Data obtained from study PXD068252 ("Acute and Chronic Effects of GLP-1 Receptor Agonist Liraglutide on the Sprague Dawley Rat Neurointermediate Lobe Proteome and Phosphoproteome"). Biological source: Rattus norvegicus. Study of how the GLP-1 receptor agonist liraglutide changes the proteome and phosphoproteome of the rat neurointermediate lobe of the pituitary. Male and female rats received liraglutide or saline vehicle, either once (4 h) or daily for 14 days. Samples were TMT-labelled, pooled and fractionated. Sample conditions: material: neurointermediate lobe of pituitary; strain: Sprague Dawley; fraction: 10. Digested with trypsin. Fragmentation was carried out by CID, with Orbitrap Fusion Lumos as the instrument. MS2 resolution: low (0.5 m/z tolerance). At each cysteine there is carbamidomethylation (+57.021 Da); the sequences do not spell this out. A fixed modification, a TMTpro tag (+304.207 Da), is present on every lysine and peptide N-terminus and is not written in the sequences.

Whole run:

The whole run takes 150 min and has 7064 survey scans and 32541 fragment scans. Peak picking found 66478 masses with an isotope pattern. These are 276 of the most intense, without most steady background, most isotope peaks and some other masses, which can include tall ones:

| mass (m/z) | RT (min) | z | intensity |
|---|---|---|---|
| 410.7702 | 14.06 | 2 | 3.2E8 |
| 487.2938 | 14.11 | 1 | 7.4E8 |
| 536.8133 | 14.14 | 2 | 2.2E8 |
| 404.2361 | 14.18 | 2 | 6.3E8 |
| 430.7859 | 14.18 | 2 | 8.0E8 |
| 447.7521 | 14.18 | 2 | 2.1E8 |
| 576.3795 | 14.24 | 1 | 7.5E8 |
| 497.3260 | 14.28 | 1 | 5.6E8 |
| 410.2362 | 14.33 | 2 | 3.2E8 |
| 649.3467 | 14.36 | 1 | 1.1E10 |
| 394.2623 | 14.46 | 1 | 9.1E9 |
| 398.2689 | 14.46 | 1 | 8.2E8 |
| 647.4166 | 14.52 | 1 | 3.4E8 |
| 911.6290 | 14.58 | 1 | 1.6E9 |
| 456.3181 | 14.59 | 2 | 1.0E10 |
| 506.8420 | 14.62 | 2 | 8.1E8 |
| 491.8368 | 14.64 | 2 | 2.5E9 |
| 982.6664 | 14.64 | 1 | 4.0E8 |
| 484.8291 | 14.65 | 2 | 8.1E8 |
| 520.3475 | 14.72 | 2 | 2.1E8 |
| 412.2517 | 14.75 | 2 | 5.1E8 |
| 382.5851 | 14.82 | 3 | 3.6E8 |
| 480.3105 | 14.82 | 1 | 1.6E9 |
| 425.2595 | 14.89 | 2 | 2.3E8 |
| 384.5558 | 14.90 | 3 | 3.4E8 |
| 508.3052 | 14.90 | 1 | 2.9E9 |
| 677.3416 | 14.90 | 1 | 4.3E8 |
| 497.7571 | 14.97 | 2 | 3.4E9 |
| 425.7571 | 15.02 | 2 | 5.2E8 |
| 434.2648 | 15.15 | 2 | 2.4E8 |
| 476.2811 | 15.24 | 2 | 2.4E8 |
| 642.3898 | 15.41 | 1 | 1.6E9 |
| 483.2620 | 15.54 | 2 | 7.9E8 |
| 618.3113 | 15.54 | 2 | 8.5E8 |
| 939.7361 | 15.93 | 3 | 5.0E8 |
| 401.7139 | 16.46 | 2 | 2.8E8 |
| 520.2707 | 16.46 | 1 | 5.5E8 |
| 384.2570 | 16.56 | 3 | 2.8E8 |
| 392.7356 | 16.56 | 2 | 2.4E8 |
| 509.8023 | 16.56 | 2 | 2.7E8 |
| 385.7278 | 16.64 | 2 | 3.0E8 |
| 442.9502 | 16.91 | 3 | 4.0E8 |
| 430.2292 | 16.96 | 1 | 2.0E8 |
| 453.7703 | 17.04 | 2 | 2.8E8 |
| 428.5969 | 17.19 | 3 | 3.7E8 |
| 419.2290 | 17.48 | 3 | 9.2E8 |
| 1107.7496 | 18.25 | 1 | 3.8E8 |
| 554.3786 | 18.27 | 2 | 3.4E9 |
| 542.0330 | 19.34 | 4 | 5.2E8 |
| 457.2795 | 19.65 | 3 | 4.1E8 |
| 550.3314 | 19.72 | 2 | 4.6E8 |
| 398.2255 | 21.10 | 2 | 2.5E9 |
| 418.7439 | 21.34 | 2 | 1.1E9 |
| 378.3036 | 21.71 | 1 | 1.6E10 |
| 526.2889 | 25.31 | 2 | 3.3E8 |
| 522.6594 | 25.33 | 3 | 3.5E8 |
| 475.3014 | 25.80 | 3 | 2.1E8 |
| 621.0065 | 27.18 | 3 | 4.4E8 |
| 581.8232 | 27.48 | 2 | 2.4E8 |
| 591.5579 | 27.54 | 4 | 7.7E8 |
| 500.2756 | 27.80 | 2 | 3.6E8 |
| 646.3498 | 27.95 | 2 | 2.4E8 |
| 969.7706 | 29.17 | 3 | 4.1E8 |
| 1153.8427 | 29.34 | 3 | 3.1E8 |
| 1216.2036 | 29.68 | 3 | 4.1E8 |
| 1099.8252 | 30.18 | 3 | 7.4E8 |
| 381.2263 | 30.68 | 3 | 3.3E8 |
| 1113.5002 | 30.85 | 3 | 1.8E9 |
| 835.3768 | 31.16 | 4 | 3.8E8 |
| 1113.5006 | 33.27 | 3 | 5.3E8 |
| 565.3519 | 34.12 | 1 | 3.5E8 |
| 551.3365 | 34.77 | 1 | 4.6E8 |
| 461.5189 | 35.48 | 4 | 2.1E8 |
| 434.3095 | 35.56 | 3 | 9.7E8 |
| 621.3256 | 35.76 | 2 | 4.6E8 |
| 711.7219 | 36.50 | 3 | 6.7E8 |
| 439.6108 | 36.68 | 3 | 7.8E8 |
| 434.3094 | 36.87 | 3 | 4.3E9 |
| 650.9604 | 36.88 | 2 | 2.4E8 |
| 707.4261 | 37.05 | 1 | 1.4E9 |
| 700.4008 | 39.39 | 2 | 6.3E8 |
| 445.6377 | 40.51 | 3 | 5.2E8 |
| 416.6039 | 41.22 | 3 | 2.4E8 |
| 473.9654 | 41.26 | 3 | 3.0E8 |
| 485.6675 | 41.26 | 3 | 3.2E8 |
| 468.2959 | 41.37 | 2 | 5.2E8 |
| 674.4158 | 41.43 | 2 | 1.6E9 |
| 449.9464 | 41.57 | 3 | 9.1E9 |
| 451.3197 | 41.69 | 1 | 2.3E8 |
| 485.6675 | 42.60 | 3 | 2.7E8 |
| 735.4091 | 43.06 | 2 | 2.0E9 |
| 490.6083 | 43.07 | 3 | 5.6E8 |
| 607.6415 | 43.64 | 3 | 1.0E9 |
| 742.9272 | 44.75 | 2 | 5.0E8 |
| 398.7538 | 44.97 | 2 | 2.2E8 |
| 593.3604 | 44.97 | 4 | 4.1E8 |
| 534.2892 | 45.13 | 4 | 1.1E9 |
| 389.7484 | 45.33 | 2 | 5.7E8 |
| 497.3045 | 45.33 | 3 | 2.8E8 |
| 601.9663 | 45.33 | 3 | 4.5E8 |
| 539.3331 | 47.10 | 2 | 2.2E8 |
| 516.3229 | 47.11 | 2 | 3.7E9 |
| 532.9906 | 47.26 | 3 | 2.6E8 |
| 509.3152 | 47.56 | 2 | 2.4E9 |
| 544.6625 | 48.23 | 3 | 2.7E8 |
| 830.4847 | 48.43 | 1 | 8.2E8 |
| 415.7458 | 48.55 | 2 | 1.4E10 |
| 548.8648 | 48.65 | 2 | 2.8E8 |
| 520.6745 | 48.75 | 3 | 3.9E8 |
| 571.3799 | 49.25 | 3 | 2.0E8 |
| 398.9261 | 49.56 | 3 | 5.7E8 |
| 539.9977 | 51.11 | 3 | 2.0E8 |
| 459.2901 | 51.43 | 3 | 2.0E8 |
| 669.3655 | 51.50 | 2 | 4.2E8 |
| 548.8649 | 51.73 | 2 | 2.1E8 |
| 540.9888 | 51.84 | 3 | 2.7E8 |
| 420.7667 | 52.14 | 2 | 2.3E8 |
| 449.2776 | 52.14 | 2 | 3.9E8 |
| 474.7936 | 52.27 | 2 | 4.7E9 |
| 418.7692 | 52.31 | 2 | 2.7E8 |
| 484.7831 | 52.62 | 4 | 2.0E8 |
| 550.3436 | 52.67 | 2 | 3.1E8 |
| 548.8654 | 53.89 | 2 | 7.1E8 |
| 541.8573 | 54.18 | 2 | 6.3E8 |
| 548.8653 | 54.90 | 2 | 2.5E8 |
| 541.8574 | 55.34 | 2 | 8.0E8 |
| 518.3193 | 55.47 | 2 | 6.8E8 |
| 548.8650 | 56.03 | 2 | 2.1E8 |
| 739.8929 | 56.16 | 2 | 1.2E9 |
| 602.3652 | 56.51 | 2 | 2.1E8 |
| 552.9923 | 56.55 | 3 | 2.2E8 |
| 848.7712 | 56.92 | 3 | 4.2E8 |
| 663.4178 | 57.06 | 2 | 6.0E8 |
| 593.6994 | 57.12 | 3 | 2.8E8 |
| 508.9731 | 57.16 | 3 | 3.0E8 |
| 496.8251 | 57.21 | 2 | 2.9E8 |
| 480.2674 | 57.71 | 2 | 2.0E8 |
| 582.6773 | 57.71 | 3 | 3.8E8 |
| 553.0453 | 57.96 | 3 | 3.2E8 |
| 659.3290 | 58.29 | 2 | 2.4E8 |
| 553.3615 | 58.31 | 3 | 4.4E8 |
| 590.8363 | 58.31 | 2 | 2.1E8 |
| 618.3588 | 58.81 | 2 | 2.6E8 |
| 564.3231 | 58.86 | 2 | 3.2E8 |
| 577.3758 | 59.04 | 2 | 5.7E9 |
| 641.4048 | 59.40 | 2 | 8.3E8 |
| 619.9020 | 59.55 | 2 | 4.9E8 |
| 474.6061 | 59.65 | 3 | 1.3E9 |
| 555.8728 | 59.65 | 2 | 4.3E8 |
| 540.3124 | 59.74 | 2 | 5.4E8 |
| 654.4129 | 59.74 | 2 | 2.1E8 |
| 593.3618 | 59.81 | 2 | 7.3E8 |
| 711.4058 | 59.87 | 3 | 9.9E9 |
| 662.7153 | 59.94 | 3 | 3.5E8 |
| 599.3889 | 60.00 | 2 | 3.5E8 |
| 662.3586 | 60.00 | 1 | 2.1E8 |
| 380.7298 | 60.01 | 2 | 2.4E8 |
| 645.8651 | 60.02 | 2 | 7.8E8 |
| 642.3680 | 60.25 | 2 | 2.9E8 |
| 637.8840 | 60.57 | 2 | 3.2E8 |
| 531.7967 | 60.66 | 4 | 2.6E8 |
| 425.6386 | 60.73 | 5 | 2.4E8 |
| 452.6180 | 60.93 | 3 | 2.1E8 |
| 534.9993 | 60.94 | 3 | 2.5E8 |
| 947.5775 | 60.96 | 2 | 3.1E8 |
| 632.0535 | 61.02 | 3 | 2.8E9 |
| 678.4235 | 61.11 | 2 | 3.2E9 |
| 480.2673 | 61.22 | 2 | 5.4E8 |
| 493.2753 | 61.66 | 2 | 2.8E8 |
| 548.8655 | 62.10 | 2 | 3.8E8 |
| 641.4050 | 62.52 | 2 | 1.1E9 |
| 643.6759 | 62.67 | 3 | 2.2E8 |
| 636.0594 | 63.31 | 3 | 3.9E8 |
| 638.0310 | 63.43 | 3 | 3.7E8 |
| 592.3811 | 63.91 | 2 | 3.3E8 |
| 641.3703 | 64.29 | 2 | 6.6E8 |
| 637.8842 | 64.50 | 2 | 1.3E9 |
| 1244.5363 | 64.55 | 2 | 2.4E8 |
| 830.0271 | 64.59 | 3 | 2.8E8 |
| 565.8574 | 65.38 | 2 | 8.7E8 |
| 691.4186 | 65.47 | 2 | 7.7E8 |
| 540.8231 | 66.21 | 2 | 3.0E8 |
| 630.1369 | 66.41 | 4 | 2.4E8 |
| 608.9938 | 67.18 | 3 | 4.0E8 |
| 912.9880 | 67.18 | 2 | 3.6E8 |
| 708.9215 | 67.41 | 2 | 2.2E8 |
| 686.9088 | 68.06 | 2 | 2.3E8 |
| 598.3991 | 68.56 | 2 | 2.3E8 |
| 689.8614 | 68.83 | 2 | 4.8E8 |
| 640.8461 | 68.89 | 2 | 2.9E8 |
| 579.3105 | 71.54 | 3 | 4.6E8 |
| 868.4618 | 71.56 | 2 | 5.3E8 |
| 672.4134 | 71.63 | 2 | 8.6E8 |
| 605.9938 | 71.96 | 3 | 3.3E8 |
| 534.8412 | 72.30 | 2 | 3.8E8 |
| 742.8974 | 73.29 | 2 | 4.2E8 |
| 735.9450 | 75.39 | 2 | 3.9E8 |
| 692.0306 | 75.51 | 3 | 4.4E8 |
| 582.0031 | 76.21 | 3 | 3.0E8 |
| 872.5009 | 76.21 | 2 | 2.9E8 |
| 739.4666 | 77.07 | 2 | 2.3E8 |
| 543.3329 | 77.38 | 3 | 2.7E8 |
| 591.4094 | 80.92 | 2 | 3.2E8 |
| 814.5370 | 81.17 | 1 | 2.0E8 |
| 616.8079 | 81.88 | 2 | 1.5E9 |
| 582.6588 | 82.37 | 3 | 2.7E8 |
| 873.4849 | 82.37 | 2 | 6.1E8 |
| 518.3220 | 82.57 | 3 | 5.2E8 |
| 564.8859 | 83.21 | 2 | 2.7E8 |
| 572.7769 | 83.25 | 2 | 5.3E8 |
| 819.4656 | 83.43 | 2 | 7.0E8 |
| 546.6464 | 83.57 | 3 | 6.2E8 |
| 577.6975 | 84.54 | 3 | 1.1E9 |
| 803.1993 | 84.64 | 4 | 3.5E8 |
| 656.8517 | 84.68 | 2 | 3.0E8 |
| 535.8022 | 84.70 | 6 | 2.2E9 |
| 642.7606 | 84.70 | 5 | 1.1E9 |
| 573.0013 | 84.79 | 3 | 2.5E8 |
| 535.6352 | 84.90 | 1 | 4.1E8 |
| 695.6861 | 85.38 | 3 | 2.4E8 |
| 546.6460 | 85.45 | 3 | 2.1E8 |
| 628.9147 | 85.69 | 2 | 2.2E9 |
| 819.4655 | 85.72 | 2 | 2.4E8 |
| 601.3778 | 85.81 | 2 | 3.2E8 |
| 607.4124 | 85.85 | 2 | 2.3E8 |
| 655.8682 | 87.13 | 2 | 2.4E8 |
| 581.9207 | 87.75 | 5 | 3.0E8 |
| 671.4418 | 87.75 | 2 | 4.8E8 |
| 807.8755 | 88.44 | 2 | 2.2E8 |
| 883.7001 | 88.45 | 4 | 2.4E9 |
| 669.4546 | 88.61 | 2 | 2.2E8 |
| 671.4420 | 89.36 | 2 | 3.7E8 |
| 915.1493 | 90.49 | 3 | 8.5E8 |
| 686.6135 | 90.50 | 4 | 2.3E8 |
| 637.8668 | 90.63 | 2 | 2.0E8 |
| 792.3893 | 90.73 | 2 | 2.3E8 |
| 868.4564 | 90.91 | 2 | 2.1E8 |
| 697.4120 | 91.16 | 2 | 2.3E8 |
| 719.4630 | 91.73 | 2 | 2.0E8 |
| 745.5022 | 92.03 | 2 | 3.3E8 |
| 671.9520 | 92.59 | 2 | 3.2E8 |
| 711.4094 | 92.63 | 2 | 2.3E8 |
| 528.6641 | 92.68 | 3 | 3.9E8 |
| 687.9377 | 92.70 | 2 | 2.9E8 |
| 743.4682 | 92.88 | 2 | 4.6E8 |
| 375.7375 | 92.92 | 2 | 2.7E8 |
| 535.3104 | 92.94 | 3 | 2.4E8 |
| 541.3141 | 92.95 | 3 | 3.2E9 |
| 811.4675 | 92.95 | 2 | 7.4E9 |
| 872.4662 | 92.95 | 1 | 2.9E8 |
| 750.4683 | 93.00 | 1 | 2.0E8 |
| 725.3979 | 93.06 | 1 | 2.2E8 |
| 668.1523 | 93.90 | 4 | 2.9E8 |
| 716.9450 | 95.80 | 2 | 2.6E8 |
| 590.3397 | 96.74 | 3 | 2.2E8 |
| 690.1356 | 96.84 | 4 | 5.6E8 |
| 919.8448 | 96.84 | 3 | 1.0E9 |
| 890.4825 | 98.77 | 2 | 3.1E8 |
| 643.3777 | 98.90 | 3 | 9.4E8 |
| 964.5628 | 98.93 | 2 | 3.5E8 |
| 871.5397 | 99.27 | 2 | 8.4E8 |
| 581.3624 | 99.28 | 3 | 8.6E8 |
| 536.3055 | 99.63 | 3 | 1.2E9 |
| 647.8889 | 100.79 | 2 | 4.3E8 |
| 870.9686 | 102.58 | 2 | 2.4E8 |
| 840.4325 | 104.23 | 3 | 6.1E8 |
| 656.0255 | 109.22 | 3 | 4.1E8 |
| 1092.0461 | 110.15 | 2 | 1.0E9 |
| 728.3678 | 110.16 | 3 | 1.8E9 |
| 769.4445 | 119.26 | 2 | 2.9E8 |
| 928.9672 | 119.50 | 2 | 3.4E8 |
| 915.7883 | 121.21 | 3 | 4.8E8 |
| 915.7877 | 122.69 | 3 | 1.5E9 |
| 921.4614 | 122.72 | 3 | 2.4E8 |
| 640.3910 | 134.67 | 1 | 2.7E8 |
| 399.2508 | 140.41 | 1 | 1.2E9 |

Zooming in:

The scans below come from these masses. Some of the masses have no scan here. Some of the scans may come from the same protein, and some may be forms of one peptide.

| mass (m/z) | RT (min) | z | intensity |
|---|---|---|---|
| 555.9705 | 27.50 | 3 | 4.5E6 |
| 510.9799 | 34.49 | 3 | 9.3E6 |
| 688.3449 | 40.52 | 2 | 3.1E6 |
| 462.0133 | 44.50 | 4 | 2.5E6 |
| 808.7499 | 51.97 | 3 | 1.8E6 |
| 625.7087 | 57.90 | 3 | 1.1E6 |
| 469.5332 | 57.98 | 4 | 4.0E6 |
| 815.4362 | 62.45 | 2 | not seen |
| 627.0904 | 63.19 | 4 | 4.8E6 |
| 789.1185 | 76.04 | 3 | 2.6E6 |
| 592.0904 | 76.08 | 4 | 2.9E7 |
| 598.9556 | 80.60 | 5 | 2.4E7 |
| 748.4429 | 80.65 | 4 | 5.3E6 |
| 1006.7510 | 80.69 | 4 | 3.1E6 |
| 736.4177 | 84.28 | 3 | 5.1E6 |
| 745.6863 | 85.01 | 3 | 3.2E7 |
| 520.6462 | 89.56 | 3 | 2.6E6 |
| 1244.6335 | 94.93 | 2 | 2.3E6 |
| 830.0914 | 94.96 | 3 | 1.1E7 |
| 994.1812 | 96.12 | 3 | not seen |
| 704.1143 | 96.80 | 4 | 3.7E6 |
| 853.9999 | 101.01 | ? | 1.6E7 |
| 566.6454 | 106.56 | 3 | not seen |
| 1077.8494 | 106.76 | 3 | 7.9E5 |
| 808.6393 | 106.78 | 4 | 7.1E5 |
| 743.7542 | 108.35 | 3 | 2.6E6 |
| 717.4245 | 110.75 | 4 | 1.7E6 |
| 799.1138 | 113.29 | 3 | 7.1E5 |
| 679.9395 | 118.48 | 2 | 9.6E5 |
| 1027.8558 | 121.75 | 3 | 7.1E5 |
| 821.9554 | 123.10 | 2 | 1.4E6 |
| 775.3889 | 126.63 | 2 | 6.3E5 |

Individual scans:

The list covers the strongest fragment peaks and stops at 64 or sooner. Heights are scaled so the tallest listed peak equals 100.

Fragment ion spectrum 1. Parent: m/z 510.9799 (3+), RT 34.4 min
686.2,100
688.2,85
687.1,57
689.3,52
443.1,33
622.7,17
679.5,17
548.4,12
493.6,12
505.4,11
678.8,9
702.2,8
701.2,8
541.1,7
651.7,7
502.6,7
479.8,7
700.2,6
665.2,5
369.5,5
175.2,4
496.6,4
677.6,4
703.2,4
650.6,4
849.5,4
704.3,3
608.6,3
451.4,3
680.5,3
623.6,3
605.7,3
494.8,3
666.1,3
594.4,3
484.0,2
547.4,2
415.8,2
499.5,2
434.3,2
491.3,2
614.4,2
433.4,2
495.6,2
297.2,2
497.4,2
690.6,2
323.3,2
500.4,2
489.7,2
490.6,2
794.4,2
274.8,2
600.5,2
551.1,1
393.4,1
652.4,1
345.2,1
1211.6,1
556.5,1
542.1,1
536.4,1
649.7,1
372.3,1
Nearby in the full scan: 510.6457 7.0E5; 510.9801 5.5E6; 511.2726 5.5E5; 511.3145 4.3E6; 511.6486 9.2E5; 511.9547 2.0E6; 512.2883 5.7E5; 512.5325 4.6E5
Interpreted peaks: {"175.2": "y1", "434.3": "y3-NH3", "451.4": "y3", "484.0": "b3^2", "505.4": "prec-H2O^3", "541.1": "b4^2", "548.4": "y4-NH3", "622.7": "b5^2", "678.8": "b6^2", "794.4": "y6"}
Putative peptide: KQTNYLR
Match probability: 85%
Alternatives: other [15%]

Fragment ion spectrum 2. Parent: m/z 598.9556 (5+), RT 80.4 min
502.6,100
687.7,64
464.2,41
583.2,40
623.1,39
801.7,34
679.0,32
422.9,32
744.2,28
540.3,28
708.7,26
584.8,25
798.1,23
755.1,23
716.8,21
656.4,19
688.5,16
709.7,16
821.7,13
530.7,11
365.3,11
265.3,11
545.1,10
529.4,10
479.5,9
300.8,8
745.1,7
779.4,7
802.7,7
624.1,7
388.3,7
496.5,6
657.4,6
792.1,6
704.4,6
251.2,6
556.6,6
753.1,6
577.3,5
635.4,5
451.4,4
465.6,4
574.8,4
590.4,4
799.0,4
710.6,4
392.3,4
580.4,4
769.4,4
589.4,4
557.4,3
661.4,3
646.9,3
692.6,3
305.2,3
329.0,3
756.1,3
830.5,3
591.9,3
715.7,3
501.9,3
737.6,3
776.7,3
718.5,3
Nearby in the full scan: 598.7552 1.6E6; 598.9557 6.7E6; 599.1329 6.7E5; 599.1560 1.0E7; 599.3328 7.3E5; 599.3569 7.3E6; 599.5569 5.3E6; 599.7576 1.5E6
Interpreted peaks: {"265.3": "b2^2", "365.3": "b4^2", "392.3": "b1", "422.9": "b5^2", "479.5": "b6^2", "529.4": "b2", "540.3": "b9^3", "545.1": "y7^2", "583.2": "b10^3", "623.1": "y9^2", "656.4": "y6", "657.4": "y6 13C", "679.0": "y13^3", "687.7": "y10^2", "716.8": "y14^3", "744.2": "y11^2", "755.1": "y15^3", "798.1": "y16^3", "801.7": "y12^2", "821.7": "y17^3"}
Putative peptide: SHAEDLKDLEGVKPAVLTR
Match probability: 99%

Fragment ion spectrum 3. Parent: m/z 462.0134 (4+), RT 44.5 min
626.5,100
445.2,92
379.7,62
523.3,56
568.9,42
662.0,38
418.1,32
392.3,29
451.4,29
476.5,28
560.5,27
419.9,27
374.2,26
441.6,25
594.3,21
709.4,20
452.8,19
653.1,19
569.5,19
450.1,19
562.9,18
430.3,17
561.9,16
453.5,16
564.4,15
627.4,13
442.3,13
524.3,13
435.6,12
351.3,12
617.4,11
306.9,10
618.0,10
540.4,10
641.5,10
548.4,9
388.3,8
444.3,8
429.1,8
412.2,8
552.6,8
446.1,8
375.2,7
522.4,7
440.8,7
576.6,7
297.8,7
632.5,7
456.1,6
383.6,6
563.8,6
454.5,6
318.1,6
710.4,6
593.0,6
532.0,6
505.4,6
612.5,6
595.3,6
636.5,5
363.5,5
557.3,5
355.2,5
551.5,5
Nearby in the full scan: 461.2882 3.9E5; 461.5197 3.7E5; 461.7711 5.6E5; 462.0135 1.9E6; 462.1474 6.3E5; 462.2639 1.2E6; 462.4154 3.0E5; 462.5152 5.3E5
Interpreted peaks: {"379.7": "y7^3", "392.3": "b1", "418.1": "y8^3", "419.9": "y4^2", "451.4": "y1", "476.5": "y5^2", "523.3": "b2", "524.3": "b2 13C", "540.4": "y6^2", "564.4": "y2", "568.9": "y7^2", "594.3": "b3", "595.3": "b3 13C", "626.5": "y8^2", "641.5": "b9^2", "662.0": "y9^2", "709.4": "b4", "710.4": "b4 13C"}
Putative peptide: SMADGQLHHLK
Match probability: 99%

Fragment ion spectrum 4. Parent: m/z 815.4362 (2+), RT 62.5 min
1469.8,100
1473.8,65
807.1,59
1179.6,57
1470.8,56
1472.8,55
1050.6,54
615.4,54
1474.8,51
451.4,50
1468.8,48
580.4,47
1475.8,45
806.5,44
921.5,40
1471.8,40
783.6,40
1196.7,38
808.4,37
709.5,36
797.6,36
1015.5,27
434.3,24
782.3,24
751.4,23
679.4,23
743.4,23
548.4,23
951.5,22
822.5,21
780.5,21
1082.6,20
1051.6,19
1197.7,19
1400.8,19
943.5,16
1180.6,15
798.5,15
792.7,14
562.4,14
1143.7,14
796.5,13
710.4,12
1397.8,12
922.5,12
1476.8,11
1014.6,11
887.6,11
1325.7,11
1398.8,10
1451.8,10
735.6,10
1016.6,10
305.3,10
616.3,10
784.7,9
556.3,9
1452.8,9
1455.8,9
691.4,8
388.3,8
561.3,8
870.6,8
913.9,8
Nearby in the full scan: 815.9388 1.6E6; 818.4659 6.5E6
Interpreted peaks: {"434.3": "b1", "451.4": "y1", "548.4": "b2", "562.4": "y2-H2O", "580.4": "y2", "679.4": "b3", "691.4": "y3-H2O", "709.5": "y3", "710.4": "y3 13C", "780.5": "a4", "806.5": "prec-H2O^2", "808.4": "b4", "822.5": "y4", "921.5": "b5", "922.5": "b5 13C", "951.5": "y5", "1050.6": "b6", "1051.6": "b6 13C", "1082.6": "y6", "1179.6": "b7", "1180.6": "b7 13C", "1196.7": "y7", "1197.7": "y7 13C"}
Putative peptide: ENMELEEK
Match probability: 99%

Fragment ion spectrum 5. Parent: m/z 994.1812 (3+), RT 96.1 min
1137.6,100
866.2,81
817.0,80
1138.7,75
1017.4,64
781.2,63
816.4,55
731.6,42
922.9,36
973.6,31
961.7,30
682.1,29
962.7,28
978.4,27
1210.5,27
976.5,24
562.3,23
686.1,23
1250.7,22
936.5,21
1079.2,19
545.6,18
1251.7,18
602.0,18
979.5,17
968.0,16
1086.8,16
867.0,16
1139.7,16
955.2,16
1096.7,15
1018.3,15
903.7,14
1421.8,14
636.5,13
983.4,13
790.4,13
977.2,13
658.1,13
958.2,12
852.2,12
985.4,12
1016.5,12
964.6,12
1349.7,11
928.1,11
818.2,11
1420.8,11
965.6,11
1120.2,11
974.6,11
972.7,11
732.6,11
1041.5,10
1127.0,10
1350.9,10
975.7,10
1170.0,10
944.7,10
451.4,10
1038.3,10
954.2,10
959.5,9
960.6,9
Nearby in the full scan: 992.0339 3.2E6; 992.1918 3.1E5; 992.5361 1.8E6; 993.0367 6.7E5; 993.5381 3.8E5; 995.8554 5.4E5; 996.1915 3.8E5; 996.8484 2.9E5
Interpreted peaks: {"545.6": "b6^2", "562.3": "y6", "602.0": "b7^2", "682.1": "b8^2", "731.6": "b9^2", "781.2": "b10^2", "790.4": "y8", "816.4": "b11^2", "866.2": "b12^2", "903.7": "y9", "922.9": "b13^2", "961.7": "b5", "1079.2": "y20^2", "1137.6": "y11", "1138.7": "y11 13C", "1210.5": "b18^2", "1250.7": "y12", "1251.7": "y12 13C", "1349.7": "y13", "1350.9": "y13 13C", "1420.8": "y14"}
Putative peptide: TCEEHQLCVVAVLPHILDTGATGR
Match probability: 99%

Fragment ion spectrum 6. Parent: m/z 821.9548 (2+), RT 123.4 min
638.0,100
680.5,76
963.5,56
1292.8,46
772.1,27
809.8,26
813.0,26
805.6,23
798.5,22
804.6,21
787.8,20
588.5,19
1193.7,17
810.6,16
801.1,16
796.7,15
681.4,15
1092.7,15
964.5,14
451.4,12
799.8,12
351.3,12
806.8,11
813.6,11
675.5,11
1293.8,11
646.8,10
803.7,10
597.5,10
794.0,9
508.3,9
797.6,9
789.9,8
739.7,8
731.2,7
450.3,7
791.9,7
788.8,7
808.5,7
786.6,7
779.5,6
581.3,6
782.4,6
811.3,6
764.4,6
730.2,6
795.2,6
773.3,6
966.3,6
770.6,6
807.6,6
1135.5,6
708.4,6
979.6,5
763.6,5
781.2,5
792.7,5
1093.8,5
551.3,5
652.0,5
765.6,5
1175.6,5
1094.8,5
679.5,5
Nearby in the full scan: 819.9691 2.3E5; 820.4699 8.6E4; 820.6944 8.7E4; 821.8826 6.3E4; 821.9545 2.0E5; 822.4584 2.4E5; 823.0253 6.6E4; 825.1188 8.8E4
Interpreted peaks: {"351.3": "y3", "450.3": "y4", "551.3": "y5", "581.3": "b2", "680.5": "b3", "681.4": "b3 13C", "779.5": "y7", "813.0": "prec-H2O^2", "963.5": "y9", "964.5": "y9 13C", "979.6": "b6", "1092.7": "b7", "1093.8": "b7 13C", "1193.7": "b8", "1292.8": "b9", "1293.8": "b9 13C"}
Putative peptide: YLVPSDLTVGQF
Match probability: 99%

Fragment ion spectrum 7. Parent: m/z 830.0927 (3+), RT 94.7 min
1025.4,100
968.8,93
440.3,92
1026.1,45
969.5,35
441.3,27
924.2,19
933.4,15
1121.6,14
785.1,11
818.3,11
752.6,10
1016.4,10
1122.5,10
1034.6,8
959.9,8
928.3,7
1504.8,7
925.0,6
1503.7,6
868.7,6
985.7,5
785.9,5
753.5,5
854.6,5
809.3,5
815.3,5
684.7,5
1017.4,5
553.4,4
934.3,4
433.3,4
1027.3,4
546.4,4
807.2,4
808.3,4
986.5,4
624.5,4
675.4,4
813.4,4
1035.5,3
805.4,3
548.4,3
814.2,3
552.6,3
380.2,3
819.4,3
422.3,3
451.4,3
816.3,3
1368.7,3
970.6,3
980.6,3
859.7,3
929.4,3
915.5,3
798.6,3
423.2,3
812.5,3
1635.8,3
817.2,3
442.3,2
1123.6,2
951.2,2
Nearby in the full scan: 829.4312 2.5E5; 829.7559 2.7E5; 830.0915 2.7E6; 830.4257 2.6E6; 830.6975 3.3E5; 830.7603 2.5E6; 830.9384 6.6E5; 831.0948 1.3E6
Interpreted peaks: {"422.3": "y4-H2O", "433.3": "b1", "440.3": "y4", "441.3": "y4 13C", "546.4": "b2", "553.4": "y5", "624.5": "y6", "675.4": "b3", "752.6": "b11^2", "818.3": "b12^2", "854.6": "y8", "915.5": "b5-H2O", "924.2": "b14-H2O^2", "933.4": "b5 or b14^2", "968.8": "b15^2", "985.7": "y9", "986.5": "y9 13C", "1016.4": "b16-H2O^2 or b6-H2O", "1025.4": "b16^2", "1034.6": "b6", "1035.5": "b6 13C", "1121.6": "b7", "1122.5": "b7 13C", "1503.7": "b11", "1504.8": "b11 13C"}
Putative peptide: QLEEETSPDGIMTEALPPAR
Match probability: 99%

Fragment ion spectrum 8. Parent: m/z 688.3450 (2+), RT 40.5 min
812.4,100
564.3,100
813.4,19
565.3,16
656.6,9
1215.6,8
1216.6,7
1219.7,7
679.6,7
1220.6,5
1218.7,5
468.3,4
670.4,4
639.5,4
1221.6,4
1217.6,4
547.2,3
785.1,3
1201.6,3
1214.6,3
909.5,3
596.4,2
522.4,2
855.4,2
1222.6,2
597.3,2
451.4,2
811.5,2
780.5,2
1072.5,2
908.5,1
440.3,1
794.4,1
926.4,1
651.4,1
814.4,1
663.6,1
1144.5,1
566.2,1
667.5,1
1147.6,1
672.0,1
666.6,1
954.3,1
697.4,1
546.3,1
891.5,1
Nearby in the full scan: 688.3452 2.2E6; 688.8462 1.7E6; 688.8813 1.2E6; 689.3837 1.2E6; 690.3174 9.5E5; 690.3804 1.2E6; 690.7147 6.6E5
Interpreted peaks: {"468.3": "b1", "547.2": "y4-NH3", "564.3": "y4", "565.3": "y4 13C", "596.4": "b2", "812.4": "b4", "813.4": "b4 13C", "909.5": "b5", "1201.6": "b7"}
Putative peptide: YQTDPYER
Match probability: 99%

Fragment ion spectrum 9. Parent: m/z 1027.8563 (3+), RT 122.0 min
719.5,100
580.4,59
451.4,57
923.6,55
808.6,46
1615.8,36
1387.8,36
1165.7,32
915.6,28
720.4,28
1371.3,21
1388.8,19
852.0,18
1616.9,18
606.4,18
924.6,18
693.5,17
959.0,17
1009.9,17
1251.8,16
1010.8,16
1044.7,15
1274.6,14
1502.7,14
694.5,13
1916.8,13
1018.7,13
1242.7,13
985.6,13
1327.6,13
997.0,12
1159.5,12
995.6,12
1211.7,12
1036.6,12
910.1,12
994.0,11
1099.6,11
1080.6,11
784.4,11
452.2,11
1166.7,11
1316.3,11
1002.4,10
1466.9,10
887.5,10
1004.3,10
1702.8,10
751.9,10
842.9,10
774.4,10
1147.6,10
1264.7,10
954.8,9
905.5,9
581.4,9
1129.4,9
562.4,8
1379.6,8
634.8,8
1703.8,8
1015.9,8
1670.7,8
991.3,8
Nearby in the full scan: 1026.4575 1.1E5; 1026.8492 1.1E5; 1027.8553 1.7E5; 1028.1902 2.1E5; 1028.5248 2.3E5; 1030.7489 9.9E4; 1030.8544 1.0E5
Interpreted peaks: {"451.4": "y1", "452.2": "y1 13C", "562.4": "y2-H2O", "580.4": "y2", "581.4": "y2 13C", "606.4": "b3", "693.5": "y3", "719.5": "b4", "720.4": "b4 13C", "751.9": "b11^2", "808.6": "y4", "842.9": "b13-H2O^2", "852.0": "b13^2", "905.5": "y5-H2O", "915.6": "b6", "923.6": "y5", "924.6": "y5 13C", "959.0": "b15^2", "1036.6": "y6", "1044.7": "b7", "1147.6": "y7-H2O", "1159.5": "b8", "1165.7": "y7", "1166.7": "y7 13C", "1242.7": "b20-H2O^2", "1251.8": "b20^2", "1264.7": "y8", "1274.6": "b9", "1316.3": "b21^2", "1379.6": "y9", "1387.8": "b10", "1388.8": "b10 13C", "1466.9": "y10", "1502.7": "b11", "1615.8": "b12", "1616.9": "b12 13C", "1702.8": "b13", "1703.8": "b13 13C"}
Putative peptide: DGELPVEDDIDLSDVELDDLEK
Match probability: 99%

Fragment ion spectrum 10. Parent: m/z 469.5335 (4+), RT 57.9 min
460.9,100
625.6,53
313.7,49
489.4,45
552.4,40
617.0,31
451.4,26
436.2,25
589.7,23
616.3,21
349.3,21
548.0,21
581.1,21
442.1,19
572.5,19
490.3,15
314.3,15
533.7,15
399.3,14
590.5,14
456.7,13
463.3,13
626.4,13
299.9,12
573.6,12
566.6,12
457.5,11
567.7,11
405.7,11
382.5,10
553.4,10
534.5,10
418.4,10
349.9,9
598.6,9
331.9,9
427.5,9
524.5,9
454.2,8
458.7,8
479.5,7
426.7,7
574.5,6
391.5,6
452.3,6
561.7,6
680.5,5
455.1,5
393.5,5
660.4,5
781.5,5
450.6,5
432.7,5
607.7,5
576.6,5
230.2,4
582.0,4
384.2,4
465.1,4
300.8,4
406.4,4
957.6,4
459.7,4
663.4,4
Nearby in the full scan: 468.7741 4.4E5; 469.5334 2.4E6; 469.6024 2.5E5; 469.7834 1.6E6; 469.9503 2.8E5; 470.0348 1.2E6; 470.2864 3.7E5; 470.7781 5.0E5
Interpreted peaks: {"313.7": "b3^2", "349.3": "b4^2", "391.5": "y4^2", "405.7": "b5^2", "418.4": "b1", "442.1": "b9^3", "451.4": "y1", "452.3": "y1 13C", "463.3": "y9^3", "479.5": "b6^2", "489.4": "b2", "490.3": "b2 13C", "533.7": "y6^2", "548.0": "b7^2", "552.4": "y2", "553.4": "y2 13C", "589.7": "y7^2 or b8-H2O^2", "598.6": "b8^2", "625.6": "y8^2", "663.4": "y3-NH3", "680.5": "y3", "781.5": "y4", "957.6": "b6"}
Putative peptide: LAHALFHTQTK
Match probability: 99%

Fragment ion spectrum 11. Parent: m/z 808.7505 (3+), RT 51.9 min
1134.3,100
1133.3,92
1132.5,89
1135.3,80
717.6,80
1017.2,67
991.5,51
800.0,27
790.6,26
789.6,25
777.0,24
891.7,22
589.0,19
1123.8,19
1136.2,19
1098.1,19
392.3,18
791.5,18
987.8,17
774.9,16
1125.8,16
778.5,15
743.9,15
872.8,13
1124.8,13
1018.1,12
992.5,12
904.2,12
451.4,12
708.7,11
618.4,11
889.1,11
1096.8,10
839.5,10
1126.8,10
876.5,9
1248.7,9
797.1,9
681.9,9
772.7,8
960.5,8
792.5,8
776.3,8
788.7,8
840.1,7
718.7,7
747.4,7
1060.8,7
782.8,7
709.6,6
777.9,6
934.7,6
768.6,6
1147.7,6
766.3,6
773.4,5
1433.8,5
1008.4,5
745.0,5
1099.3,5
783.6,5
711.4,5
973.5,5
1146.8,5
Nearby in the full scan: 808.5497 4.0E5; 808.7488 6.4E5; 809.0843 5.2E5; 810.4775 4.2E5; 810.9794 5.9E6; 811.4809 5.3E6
Interpreted peaks: {"392.3": "b1", "451.4": "y1", "589.0": "y7^2", "618.4": "b3", "717.6": "y9^2", "747.4": "b4", "774.9": "y10^2", "789.6": "y4", "839.5": "y11^2", "876.5": "b5", "904.2": "y12^2", "973.5": "b6-H2O", "987.8": "b14^2", "991.5": "b6", "992.5": "b6 13C", "1017.2": "y14^2", "1248.7": "b8", "1433.8": "y9"}
Putative peptide: SPEEEDQEACRPLQK
Match probability: 99%

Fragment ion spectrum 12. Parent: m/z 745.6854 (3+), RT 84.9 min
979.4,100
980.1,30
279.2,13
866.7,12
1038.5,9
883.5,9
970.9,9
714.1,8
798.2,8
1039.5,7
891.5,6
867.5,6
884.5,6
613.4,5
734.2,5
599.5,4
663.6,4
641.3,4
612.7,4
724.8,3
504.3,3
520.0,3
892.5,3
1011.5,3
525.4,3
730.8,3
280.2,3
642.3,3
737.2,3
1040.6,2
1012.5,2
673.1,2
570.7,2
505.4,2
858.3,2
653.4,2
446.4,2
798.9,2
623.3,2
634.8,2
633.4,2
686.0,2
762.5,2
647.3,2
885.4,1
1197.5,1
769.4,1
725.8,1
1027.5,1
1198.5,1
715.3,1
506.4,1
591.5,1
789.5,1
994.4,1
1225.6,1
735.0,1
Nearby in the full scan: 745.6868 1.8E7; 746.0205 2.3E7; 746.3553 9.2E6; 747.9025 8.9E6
Interpreted peaks: {"279.2": "y2", "599.5": "y9^2", "612.7": "b7^2", "641.3": "y5", "673.1": "y10^2", "724.8": "b9-H2O^2", "762.5": "b4", "798.2": "b10^2", "866.7": "y13^2 or b11^2", "883.5": "y7", "884.5": "y7 13C", "891.5": "b5", "892.5": "b5 13C", "970.9": "b13-NH3^2", "979.4": "b13^2", "1011.5": "y8", "1012.5": "y8 13C", "1038.5": "b6", "1039.5": "b6 13C"}
Putative peptide: QAEEEFWQNQHPQPY
Match probability: 99%

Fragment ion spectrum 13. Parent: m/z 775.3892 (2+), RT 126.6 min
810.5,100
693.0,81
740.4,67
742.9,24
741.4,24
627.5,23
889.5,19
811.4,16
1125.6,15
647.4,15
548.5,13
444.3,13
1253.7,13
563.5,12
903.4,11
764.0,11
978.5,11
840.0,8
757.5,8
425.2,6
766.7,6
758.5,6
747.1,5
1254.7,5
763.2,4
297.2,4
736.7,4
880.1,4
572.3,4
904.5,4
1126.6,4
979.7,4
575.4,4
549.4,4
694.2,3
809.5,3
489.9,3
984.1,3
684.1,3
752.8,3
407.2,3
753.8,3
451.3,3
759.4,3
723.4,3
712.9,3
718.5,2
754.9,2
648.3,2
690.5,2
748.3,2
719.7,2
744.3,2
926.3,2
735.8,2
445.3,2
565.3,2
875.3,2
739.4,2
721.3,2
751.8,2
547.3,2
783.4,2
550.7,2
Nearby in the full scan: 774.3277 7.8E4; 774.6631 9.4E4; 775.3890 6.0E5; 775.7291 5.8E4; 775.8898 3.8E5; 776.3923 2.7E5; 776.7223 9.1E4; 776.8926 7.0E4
Interpreted peaks: {"297.2": "y2", "407.2": "y3-H2O", "425.2": "y3", "572.3": "y4", "647.4": "b3", "648.3": "b3 13C", "723.4": "y6-NH3", "740.4": "y6", "741.4": "y6 13C", "810.5": "b4", "811.4": "b4 13C", "889.5": "b5-H2O", "903.4": "y7", "904.5": "y7 13C", "978.5": "b6", "979.7": "b6 13C", "1125.6": "b7", "1126.6": "b7 13C", "1253.7": "b8", "1254.7": "b8 13C"}
Putative peptide: DNIYPAFQMF
Match probability: 99%

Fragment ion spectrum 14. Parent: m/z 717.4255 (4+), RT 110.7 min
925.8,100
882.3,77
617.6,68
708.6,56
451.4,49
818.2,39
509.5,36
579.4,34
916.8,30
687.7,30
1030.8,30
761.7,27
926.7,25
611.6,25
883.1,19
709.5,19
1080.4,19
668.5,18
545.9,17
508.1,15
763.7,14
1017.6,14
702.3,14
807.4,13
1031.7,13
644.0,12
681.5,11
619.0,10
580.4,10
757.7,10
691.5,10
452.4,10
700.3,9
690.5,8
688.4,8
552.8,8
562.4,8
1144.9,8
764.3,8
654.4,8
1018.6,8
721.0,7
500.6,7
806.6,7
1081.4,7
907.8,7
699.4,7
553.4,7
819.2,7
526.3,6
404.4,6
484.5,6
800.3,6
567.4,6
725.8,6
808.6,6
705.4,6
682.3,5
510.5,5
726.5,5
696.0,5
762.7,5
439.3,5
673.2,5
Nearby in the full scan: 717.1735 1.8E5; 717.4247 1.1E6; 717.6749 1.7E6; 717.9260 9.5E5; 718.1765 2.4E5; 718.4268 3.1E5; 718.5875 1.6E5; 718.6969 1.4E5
Interpreted peaks: {"404.4": "y4^2", "451.4": "y1", "452.4": "y1 13C", "509.5": "y6^2", "579.4": "y2", "580.4": "y2 13C", "619.0": "b6^2", "668.5": "b7^2", "690.5": "y3-H2O", "708.6": "y3", "709.5": "y3 13C", "761.7": "b9^2", "807.4": "y4", "808.6": "y4 13C", "818.2": "b10^2", "882.3": "b11^2", "916.8": "b12-H2O^2", "925.8": "b12^2", "1017.6": "y6", "1018.6": "y6 13C", "1030.8": "b14^2", "1080.4": "b15^2", "1144.9": "b16^2"}
Putative peptide: DGLKDVVDALQSPLVEQK
Match probability: 99%

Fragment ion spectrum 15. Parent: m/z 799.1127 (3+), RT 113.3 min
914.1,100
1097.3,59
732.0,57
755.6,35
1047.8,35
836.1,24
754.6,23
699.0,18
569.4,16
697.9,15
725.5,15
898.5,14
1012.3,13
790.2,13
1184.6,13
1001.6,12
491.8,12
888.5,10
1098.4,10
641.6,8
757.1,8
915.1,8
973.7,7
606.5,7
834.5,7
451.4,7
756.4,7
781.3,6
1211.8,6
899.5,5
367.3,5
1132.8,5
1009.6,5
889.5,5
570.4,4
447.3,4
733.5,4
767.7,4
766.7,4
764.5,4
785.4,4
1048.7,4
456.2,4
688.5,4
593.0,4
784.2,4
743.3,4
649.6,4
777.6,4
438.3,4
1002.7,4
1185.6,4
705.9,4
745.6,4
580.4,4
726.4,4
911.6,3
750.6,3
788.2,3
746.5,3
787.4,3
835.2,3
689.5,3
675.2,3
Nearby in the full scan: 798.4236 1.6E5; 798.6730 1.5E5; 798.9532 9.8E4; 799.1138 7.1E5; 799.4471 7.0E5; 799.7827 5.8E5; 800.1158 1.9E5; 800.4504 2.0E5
Interpreted peaks: {"447.3": "b2", "491.8": "b7^2", "569.4": "y6", "570.4": "y6 13C", "606.5": "y11^2", "641.6": "b10^2", "697.9": "b11^2", "725.5": "y7", "726.4": "y7 13C", "754.6": "b12^2", "764.5": "b5", "836.1": "b13^2", "888.5": "y8", "889.5": "y8 13C", "911.6": "b6", "914.1": "b14^2", "1001.6": "y9", "1002.7": "y9 13C", "1012.3": "b16^2", "1047.8": "b17^2", "1097.3": "b18^2", "1132.8": "b19^2", "1184.6": "b9", "1185.6": "b9 13C", "1211.8": "y11"}
Putative peptide: AATESFASDPILYRPVAVAL
Match probability: 99%

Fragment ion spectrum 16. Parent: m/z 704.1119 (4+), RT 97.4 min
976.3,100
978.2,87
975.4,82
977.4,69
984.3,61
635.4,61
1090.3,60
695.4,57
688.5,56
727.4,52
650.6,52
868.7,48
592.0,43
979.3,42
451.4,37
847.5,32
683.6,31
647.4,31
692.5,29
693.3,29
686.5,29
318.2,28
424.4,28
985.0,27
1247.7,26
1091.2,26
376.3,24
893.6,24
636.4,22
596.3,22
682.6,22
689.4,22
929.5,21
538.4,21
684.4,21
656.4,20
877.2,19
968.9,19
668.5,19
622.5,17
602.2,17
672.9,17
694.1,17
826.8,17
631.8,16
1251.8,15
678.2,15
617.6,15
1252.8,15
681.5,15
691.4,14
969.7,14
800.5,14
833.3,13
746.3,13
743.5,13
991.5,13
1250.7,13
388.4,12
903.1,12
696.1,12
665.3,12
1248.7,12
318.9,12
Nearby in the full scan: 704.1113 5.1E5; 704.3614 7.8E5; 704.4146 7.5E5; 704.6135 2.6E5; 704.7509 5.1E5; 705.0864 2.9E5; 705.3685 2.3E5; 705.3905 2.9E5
Interpreted peaks: {"318.2": "y3^2", "388.4": "b3^2", "424.4": "a1 or y5^2", "451.4": "y1", "538.4": "y2", "602.2": "b13^3", "631.8": "b8^2", "635.4": "y3", "636.4": "y3 13C", "688.5": "b9^2", "691.4": "y9^2", "727.4": "b16^3", "847.5": "y5", "893.6": "b13-H2O^2", "984.3": "b14^2", "1090.3": "b16^2"}
Putative peptide: FWHDSDAVLGHFSYPDPSK
Match probability: 99%

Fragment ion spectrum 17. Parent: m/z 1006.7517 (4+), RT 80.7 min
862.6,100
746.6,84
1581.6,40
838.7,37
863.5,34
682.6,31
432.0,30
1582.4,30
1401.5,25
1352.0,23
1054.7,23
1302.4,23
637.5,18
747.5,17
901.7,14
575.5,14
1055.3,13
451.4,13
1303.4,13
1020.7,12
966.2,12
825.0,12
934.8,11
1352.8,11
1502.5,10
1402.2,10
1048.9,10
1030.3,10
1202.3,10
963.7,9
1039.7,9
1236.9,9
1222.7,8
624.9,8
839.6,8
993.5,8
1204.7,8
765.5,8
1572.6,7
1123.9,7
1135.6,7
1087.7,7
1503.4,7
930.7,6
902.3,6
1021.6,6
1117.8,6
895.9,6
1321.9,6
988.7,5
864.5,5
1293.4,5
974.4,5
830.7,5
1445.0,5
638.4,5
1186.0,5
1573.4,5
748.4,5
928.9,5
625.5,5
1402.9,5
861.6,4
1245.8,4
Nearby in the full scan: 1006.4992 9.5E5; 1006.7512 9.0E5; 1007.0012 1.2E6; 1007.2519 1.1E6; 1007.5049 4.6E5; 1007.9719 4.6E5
Interpreted peaks: {"432.0": "y5^2", "451.4": "y1", "575.5": "b7^2", "624.9": "b8^2", "637.5": "y3", "638.4": "y3 13C", "682.6": "b9^2", "746.6": "b10^2", "765.5": "y4", "838.7": "b12^2", "862.6": "y5", "863.5": "y5 13C", "930.7": "b14^2", "963.7": "y6", "966.2": "b15^2", "1020.7": "y7", "1021.6": "y7 13C", "1030.3": "b16^2", "1087.7": "b17^2", "1135.6": "y8", "1202.3": "b19^2", "1204.7": "y9-H2O", "1222.7": "y9", "1236.9": "b20-H2O^2", "1245.8": "b20^2", "1293.4": "b21-H2O^2", "1302.4": "b21^2", "1352.0": "b22^2", "1401.5": "b23^2", "1402.9": "y11-H2O", "1445.0": "b24^2", "1502.5": "b25^2", "1572.6": "b27-H2O^2", "1581.6": "b27^2"}
Putative peptide: REESPMDVDQPSPSAQDTQSIVVSDGTPQGEK via the M+1 peak
Match probability: 90%

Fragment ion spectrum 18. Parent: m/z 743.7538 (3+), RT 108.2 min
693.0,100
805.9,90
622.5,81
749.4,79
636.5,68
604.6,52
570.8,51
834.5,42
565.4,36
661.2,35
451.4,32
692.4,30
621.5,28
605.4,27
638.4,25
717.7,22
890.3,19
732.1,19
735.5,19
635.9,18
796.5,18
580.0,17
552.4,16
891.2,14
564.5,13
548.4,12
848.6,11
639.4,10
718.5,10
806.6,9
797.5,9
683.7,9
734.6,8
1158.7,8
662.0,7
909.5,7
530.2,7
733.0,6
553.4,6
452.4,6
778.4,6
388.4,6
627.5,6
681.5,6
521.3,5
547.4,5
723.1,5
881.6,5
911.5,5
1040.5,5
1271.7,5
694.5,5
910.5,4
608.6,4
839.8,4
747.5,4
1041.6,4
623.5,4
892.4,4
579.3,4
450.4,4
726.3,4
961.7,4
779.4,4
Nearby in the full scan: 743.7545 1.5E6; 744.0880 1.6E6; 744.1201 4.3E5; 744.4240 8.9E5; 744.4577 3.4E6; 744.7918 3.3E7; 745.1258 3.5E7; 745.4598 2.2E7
Interpreted peaks: {"451.4": "y1", "452.4": "y1 13C", "547.4": "y7^2", "552.4": "y2", "553.4": "y2 13C", "604.6": "b8^2", "621.5": "b3-NH3", "638.4": "b3", "639.4": "b3 13C", "661.2": "b9^2", "681.5": "y3", "717.7": "b10^2", "735.5": "b4", "778.4": "y4-H2O", "796.5": "y4", "797.5": "y4 13C", "848.6": "b5", "890.3": "b13^2", "909.5": "y5", "910.5": "y5 13C"}
Putative peptide: YGIPLCQAILDETK
Match probability: 90%

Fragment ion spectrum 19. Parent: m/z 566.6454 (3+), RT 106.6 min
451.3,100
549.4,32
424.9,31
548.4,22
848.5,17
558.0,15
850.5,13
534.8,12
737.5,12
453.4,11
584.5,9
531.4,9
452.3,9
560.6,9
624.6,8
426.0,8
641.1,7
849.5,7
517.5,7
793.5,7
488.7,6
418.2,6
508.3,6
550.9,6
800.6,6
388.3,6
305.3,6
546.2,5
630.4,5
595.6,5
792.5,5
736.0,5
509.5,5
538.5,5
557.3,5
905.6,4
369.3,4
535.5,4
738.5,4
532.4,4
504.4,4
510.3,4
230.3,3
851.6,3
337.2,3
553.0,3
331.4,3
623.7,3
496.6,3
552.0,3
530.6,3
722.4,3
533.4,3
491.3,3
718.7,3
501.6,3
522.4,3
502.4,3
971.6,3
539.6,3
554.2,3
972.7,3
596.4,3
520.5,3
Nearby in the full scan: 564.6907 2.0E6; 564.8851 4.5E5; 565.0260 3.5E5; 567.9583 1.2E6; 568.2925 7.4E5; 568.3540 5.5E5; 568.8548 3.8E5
Interpreted peaks: {"453.4": "b6^2", "504.4": "a3", "531.4": "y4", "534.8": "b7^2", "560.6": "prec-H2O^3", "584.5": "b8^2", "630.4": "y5", "792.5": "b5", "793.5": "y6", "905.6": "b6"}
Putative peptide: LGGEMLYVLDQR
Match probability: 75%
Alternatives: other [25%]

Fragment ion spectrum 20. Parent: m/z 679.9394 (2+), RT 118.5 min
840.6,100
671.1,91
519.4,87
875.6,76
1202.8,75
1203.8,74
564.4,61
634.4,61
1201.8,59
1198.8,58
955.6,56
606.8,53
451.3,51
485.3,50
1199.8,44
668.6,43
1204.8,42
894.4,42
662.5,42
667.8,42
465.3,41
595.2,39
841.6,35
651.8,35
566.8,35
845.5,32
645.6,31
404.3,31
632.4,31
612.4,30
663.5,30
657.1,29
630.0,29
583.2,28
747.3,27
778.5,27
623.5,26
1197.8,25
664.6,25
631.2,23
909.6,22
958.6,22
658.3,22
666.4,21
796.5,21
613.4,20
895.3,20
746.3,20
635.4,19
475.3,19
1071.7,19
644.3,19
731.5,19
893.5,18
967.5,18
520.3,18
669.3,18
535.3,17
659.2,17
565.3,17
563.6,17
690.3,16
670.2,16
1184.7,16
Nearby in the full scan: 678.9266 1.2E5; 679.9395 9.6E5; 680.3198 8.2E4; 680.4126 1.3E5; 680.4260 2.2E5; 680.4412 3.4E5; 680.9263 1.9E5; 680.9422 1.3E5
Interpreted peaks: {"404.3": "b1", "519.4": "b2", "520.3": "b2 13C", "632.4": "b3", "671.1": "prec-H2O^2", "731.5": "b4", "840.6": "y7", "841.6": "y7 13C", "845.5": "b5", "955.6": "y8", "958.6": "b6", "1071.7": "b7", "1184.7": "b8"}
Putative peptide: VDIVNLLLR
Match probability: 99%

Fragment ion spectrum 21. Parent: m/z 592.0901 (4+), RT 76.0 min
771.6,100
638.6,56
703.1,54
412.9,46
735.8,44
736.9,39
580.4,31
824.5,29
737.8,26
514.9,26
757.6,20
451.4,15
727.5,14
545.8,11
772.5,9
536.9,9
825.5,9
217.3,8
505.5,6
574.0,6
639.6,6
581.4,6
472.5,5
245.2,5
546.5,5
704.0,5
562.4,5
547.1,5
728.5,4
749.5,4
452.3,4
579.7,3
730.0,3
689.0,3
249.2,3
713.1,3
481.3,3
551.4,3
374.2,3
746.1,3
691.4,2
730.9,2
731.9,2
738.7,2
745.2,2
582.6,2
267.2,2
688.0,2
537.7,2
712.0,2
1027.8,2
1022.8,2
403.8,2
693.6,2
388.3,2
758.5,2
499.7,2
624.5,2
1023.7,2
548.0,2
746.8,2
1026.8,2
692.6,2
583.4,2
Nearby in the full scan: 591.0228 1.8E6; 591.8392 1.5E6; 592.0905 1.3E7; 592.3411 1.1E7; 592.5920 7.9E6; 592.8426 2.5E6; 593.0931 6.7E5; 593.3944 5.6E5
Interpreted peaks: {"412.9": "y4^2", "451.4": "y1", "481.3": "y5^2", "514.9": "b7^3", "536.9": "y6-H2O^2", "545.8": "y6^2", "551.4": "b2", "562.4": "y2-H2O", "574.0": "b4^2", "580.4": "y2", "581.4": "y2 13C", "638.6": "b5^2", "703.1": "b6^2", "727.5": "y3", "728.5": "y3 13C", "771.6": "b7^2", "824.5": "y4", "825.5": "y4 13C"}
Putative peptide: FVYKEEHPFEK
Match probability: 99%

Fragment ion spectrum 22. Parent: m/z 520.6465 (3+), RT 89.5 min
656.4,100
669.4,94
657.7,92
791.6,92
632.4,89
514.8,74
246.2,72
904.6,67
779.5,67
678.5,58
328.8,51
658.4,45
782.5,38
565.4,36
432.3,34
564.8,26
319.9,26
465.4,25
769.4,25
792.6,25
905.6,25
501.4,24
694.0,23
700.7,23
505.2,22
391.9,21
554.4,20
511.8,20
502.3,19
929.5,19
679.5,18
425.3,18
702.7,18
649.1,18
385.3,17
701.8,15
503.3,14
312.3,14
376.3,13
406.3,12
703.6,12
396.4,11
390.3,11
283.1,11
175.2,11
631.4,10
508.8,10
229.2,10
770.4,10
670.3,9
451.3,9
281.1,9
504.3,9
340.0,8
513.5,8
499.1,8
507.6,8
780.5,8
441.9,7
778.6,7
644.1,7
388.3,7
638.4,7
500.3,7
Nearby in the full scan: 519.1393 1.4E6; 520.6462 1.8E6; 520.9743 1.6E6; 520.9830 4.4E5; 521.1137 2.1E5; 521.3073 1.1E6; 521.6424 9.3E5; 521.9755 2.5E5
Interpreted peaks: {"175.2": "y1", "229.2": "y2-NH3", "246.2": "y2", "328.8": "y6^2", "385.3": "y7^2", "390.3": "a1", "432.3": "y4", "441.9": "y8^2", "514.8": "prec-H2O^3", "564.8": "b7^2", "565.4": "b2", "638.4": "y6-H2O", "649.1": "b9-H2O^2", "656.4": "y6", "657.7": "b9^2", "678.5": "b3", "679.5": "b3 13C", "769.4": "y7", "770.4": "y7 13C", "791.6": "b4", "792.6": "b4 13C", "904.6": "b5", "905.6": "b5 13C"}
Putative peptide: LFLLIHSGEAR
Match probability: 99%

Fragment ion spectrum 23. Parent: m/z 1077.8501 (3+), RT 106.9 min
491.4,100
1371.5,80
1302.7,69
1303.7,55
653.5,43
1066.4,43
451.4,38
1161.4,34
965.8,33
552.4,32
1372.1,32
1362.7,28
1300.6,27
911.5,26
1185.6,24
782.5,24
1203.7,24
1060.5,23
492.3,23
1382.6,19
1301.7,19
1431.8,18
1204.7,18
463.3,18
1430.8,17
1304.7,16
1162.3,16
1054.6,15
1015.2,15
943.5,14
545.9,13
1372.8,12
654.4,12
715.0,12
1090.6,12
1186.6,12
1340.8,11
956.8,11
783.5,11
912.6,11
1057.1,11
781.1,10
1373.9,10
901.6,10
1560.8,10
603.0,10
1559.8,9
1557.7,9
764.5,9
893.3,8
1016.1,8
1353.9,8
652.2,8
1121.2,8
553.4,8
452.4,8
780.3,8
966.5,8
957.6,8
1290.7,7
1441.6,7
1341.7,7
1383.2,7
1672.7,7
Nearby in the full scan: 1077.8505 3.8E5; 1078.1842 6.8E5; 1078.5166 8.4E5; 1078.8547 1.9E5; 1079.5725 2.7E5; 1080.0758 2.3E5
Interpreted peaks: {"451.4": "y1", "452.4": "y1 13C", "463.3": "a1", "491.4": "b1", "492.3": "b1 13C", "552.4": "y2", "553.4": "y2 13C", "653.5": "y3", "654.4": "y3 13C", "715.0": "y9^2", "764.5": "y4-H2O", "780.3": "b10^2", "782.5": "y4", "783.5": "y4 13C", "901.6": "y12^2", "911.5": "y5", "912.6": "y5 13C", "943.5": "b5", "965.8": "y13^2", "1015.2": "y14^2 or b14-H2O^2", "1054.6": "y6-NH3", "1090.6": "b6", "1161.4": "b16^2", "1185.6": "y7", "1186.6": "y7 13C", "1203.7": "b7", "1204.7": "b7 13C", "1300.6": "y8", "1301.7": "y8 13C", "1302.7": "b8", "1303.7": "b8 13C", "1340.8": "b19^2", "1371.5": "y20^2", "1430.8": "b9", "1431.8": "b9 13C", "1557.7": "y10", "1559.8": "b10", "1560.8": "b10 13C", "1672.7": "y11"}
Putative peptide: WPPEEFLVQEDEQDNCEETTK
Match probability: 99%

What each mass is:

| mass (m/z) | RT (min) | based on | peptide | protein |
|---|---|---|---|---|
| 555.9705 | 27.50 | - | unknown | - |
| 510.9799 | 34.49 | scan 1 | KQTNYLR | - |
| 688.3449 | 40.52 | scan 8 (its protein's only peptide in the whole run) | YQTDPYER | Ppil4 (rests on one peptide) |
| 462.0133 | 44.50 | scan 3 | SMADGQLHHLK | Cntnap4 |
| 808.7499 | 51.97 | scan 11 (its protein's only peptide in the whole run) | SPEEEDQEACRPLQK | Nes (rests on one peptide) |
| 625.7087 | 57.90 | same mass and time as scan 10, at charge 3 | LAHALFHTQTK | Rab3gap2 |
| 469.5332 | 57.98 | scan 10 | LAHALFHTQTK | Rab3gap2 |
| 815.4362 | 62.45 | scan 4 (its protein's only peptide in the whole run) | ENMELEEK | Smarca5 (rests on one peptide) |
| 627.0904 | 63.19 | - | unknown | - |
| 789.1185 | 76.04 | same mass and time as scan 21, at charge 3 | FVYKEEHPFEK | Gabarap |
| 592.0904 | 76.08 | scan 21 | FVYKEEHPFEK | Gabarap |
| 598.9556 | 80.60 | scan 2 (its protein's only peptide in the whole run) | SHAEDLKDLEGVKPAVLTR | Slc4a1 (rests on one peptide) |
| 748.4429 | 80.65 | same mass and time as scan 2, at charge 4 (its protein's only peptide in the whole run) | SHAEDLKDLEGVKPAVLTR | Slc4a1 (rests on one peptide) |
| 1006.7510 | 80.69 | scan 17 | REESPMDVDQPSPSAQDTQSIVVSDGTPQGEK via the M+1 peak | Huwe1 |
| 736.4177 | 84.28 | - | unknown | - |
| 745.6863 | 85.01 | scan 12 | QAEEEFWQNQHPQPY | Ndufb9 |
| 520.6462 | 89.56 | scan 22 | LFLLIHSGEAR | Cntnap4 |
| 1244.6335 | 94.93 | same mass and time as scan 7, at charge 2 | QLEEETSPDGIMTEALPPAR | Ndufb9 |
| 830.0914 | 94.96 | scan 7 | QLEEETSPDGIMTEALPPAR | Ndufb9 |
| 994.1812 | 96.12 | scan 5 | TCEEHQLCVVAVLPHILDTGATGR | Pdia6 |
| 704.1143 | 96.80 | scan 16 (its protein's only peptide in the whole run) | FWHDSDAVLGHFSYPDPSK | Ndufb2 (rests on one peptide) |
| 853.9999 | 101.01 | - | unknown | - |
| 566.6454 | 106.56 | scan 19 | LGGEMLYVLDQR (uncertain) | Oscp1, if the peptide is right |
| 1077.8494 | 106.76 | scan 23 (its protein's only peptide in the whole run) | WPPEEFLVQEDEQDNCEETTK | Lbh (rests on one peptide) |
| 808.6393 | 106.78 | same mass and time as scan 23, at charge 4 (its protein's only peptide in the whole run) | WPPEEFLVQEDEQDNCEETTK | Lbh (rests on one peptide) |
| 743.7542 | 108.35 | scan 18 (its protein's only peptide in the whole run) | YGIPLCQAILDETK | Anxa1 (rests on one peptide) |
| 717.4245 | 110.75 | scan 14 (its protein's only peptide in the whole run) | DGLKDVVDALQSPLVEQK | Acot1 (rests on one peptide) |
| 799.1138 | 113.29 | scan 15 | AATESFASDPILYRPVAVAL | Pkm |
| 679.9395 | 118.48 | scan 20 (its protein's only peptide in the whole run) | VDIVNLLLR | Rnasel (rests on one peptide) |
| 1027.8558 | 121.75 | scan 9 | DGELPVEDDIDLSDVELDDLEK | Pdia6 |
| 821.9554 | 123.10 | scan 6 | YLVPSDLTVGQF | Gabarap (or a close relative) |
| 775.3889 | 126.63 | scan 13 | DNIYPAFQMF | Slc12a2 |

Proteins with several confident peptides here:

- Scans 3 and 22: 2 peptides of Contactin associated protein family member 4 (Cntnap4, A0ABK0L7V6). These scans cover residues 277-287 and 1133-1143 of its 1395 residues.
- Scans 5 and 9: 2 peptides of Protein disulfide-isomerase A6 (Pdia6, Q63081). These scans cover residues 290-313 and 416-437 of its 440 residues.
- Scans 6 and 21: 2 peptides of Gamma-aminobutyric acid receptor-associated protein (Gabarap, P60517). These scans cover residues 3-13 and 49-60 of its 117 residues. 1 of the peptides could also come from a close relative.
- Scans 7 and 12: 2 peptides of NADH dehydrogenase [ubiquinone] 1 beta subcomplex subunit 9 (Ndufb9, B5DER0). These scans cover residues 66-80 and 139-158 of its 179 residues.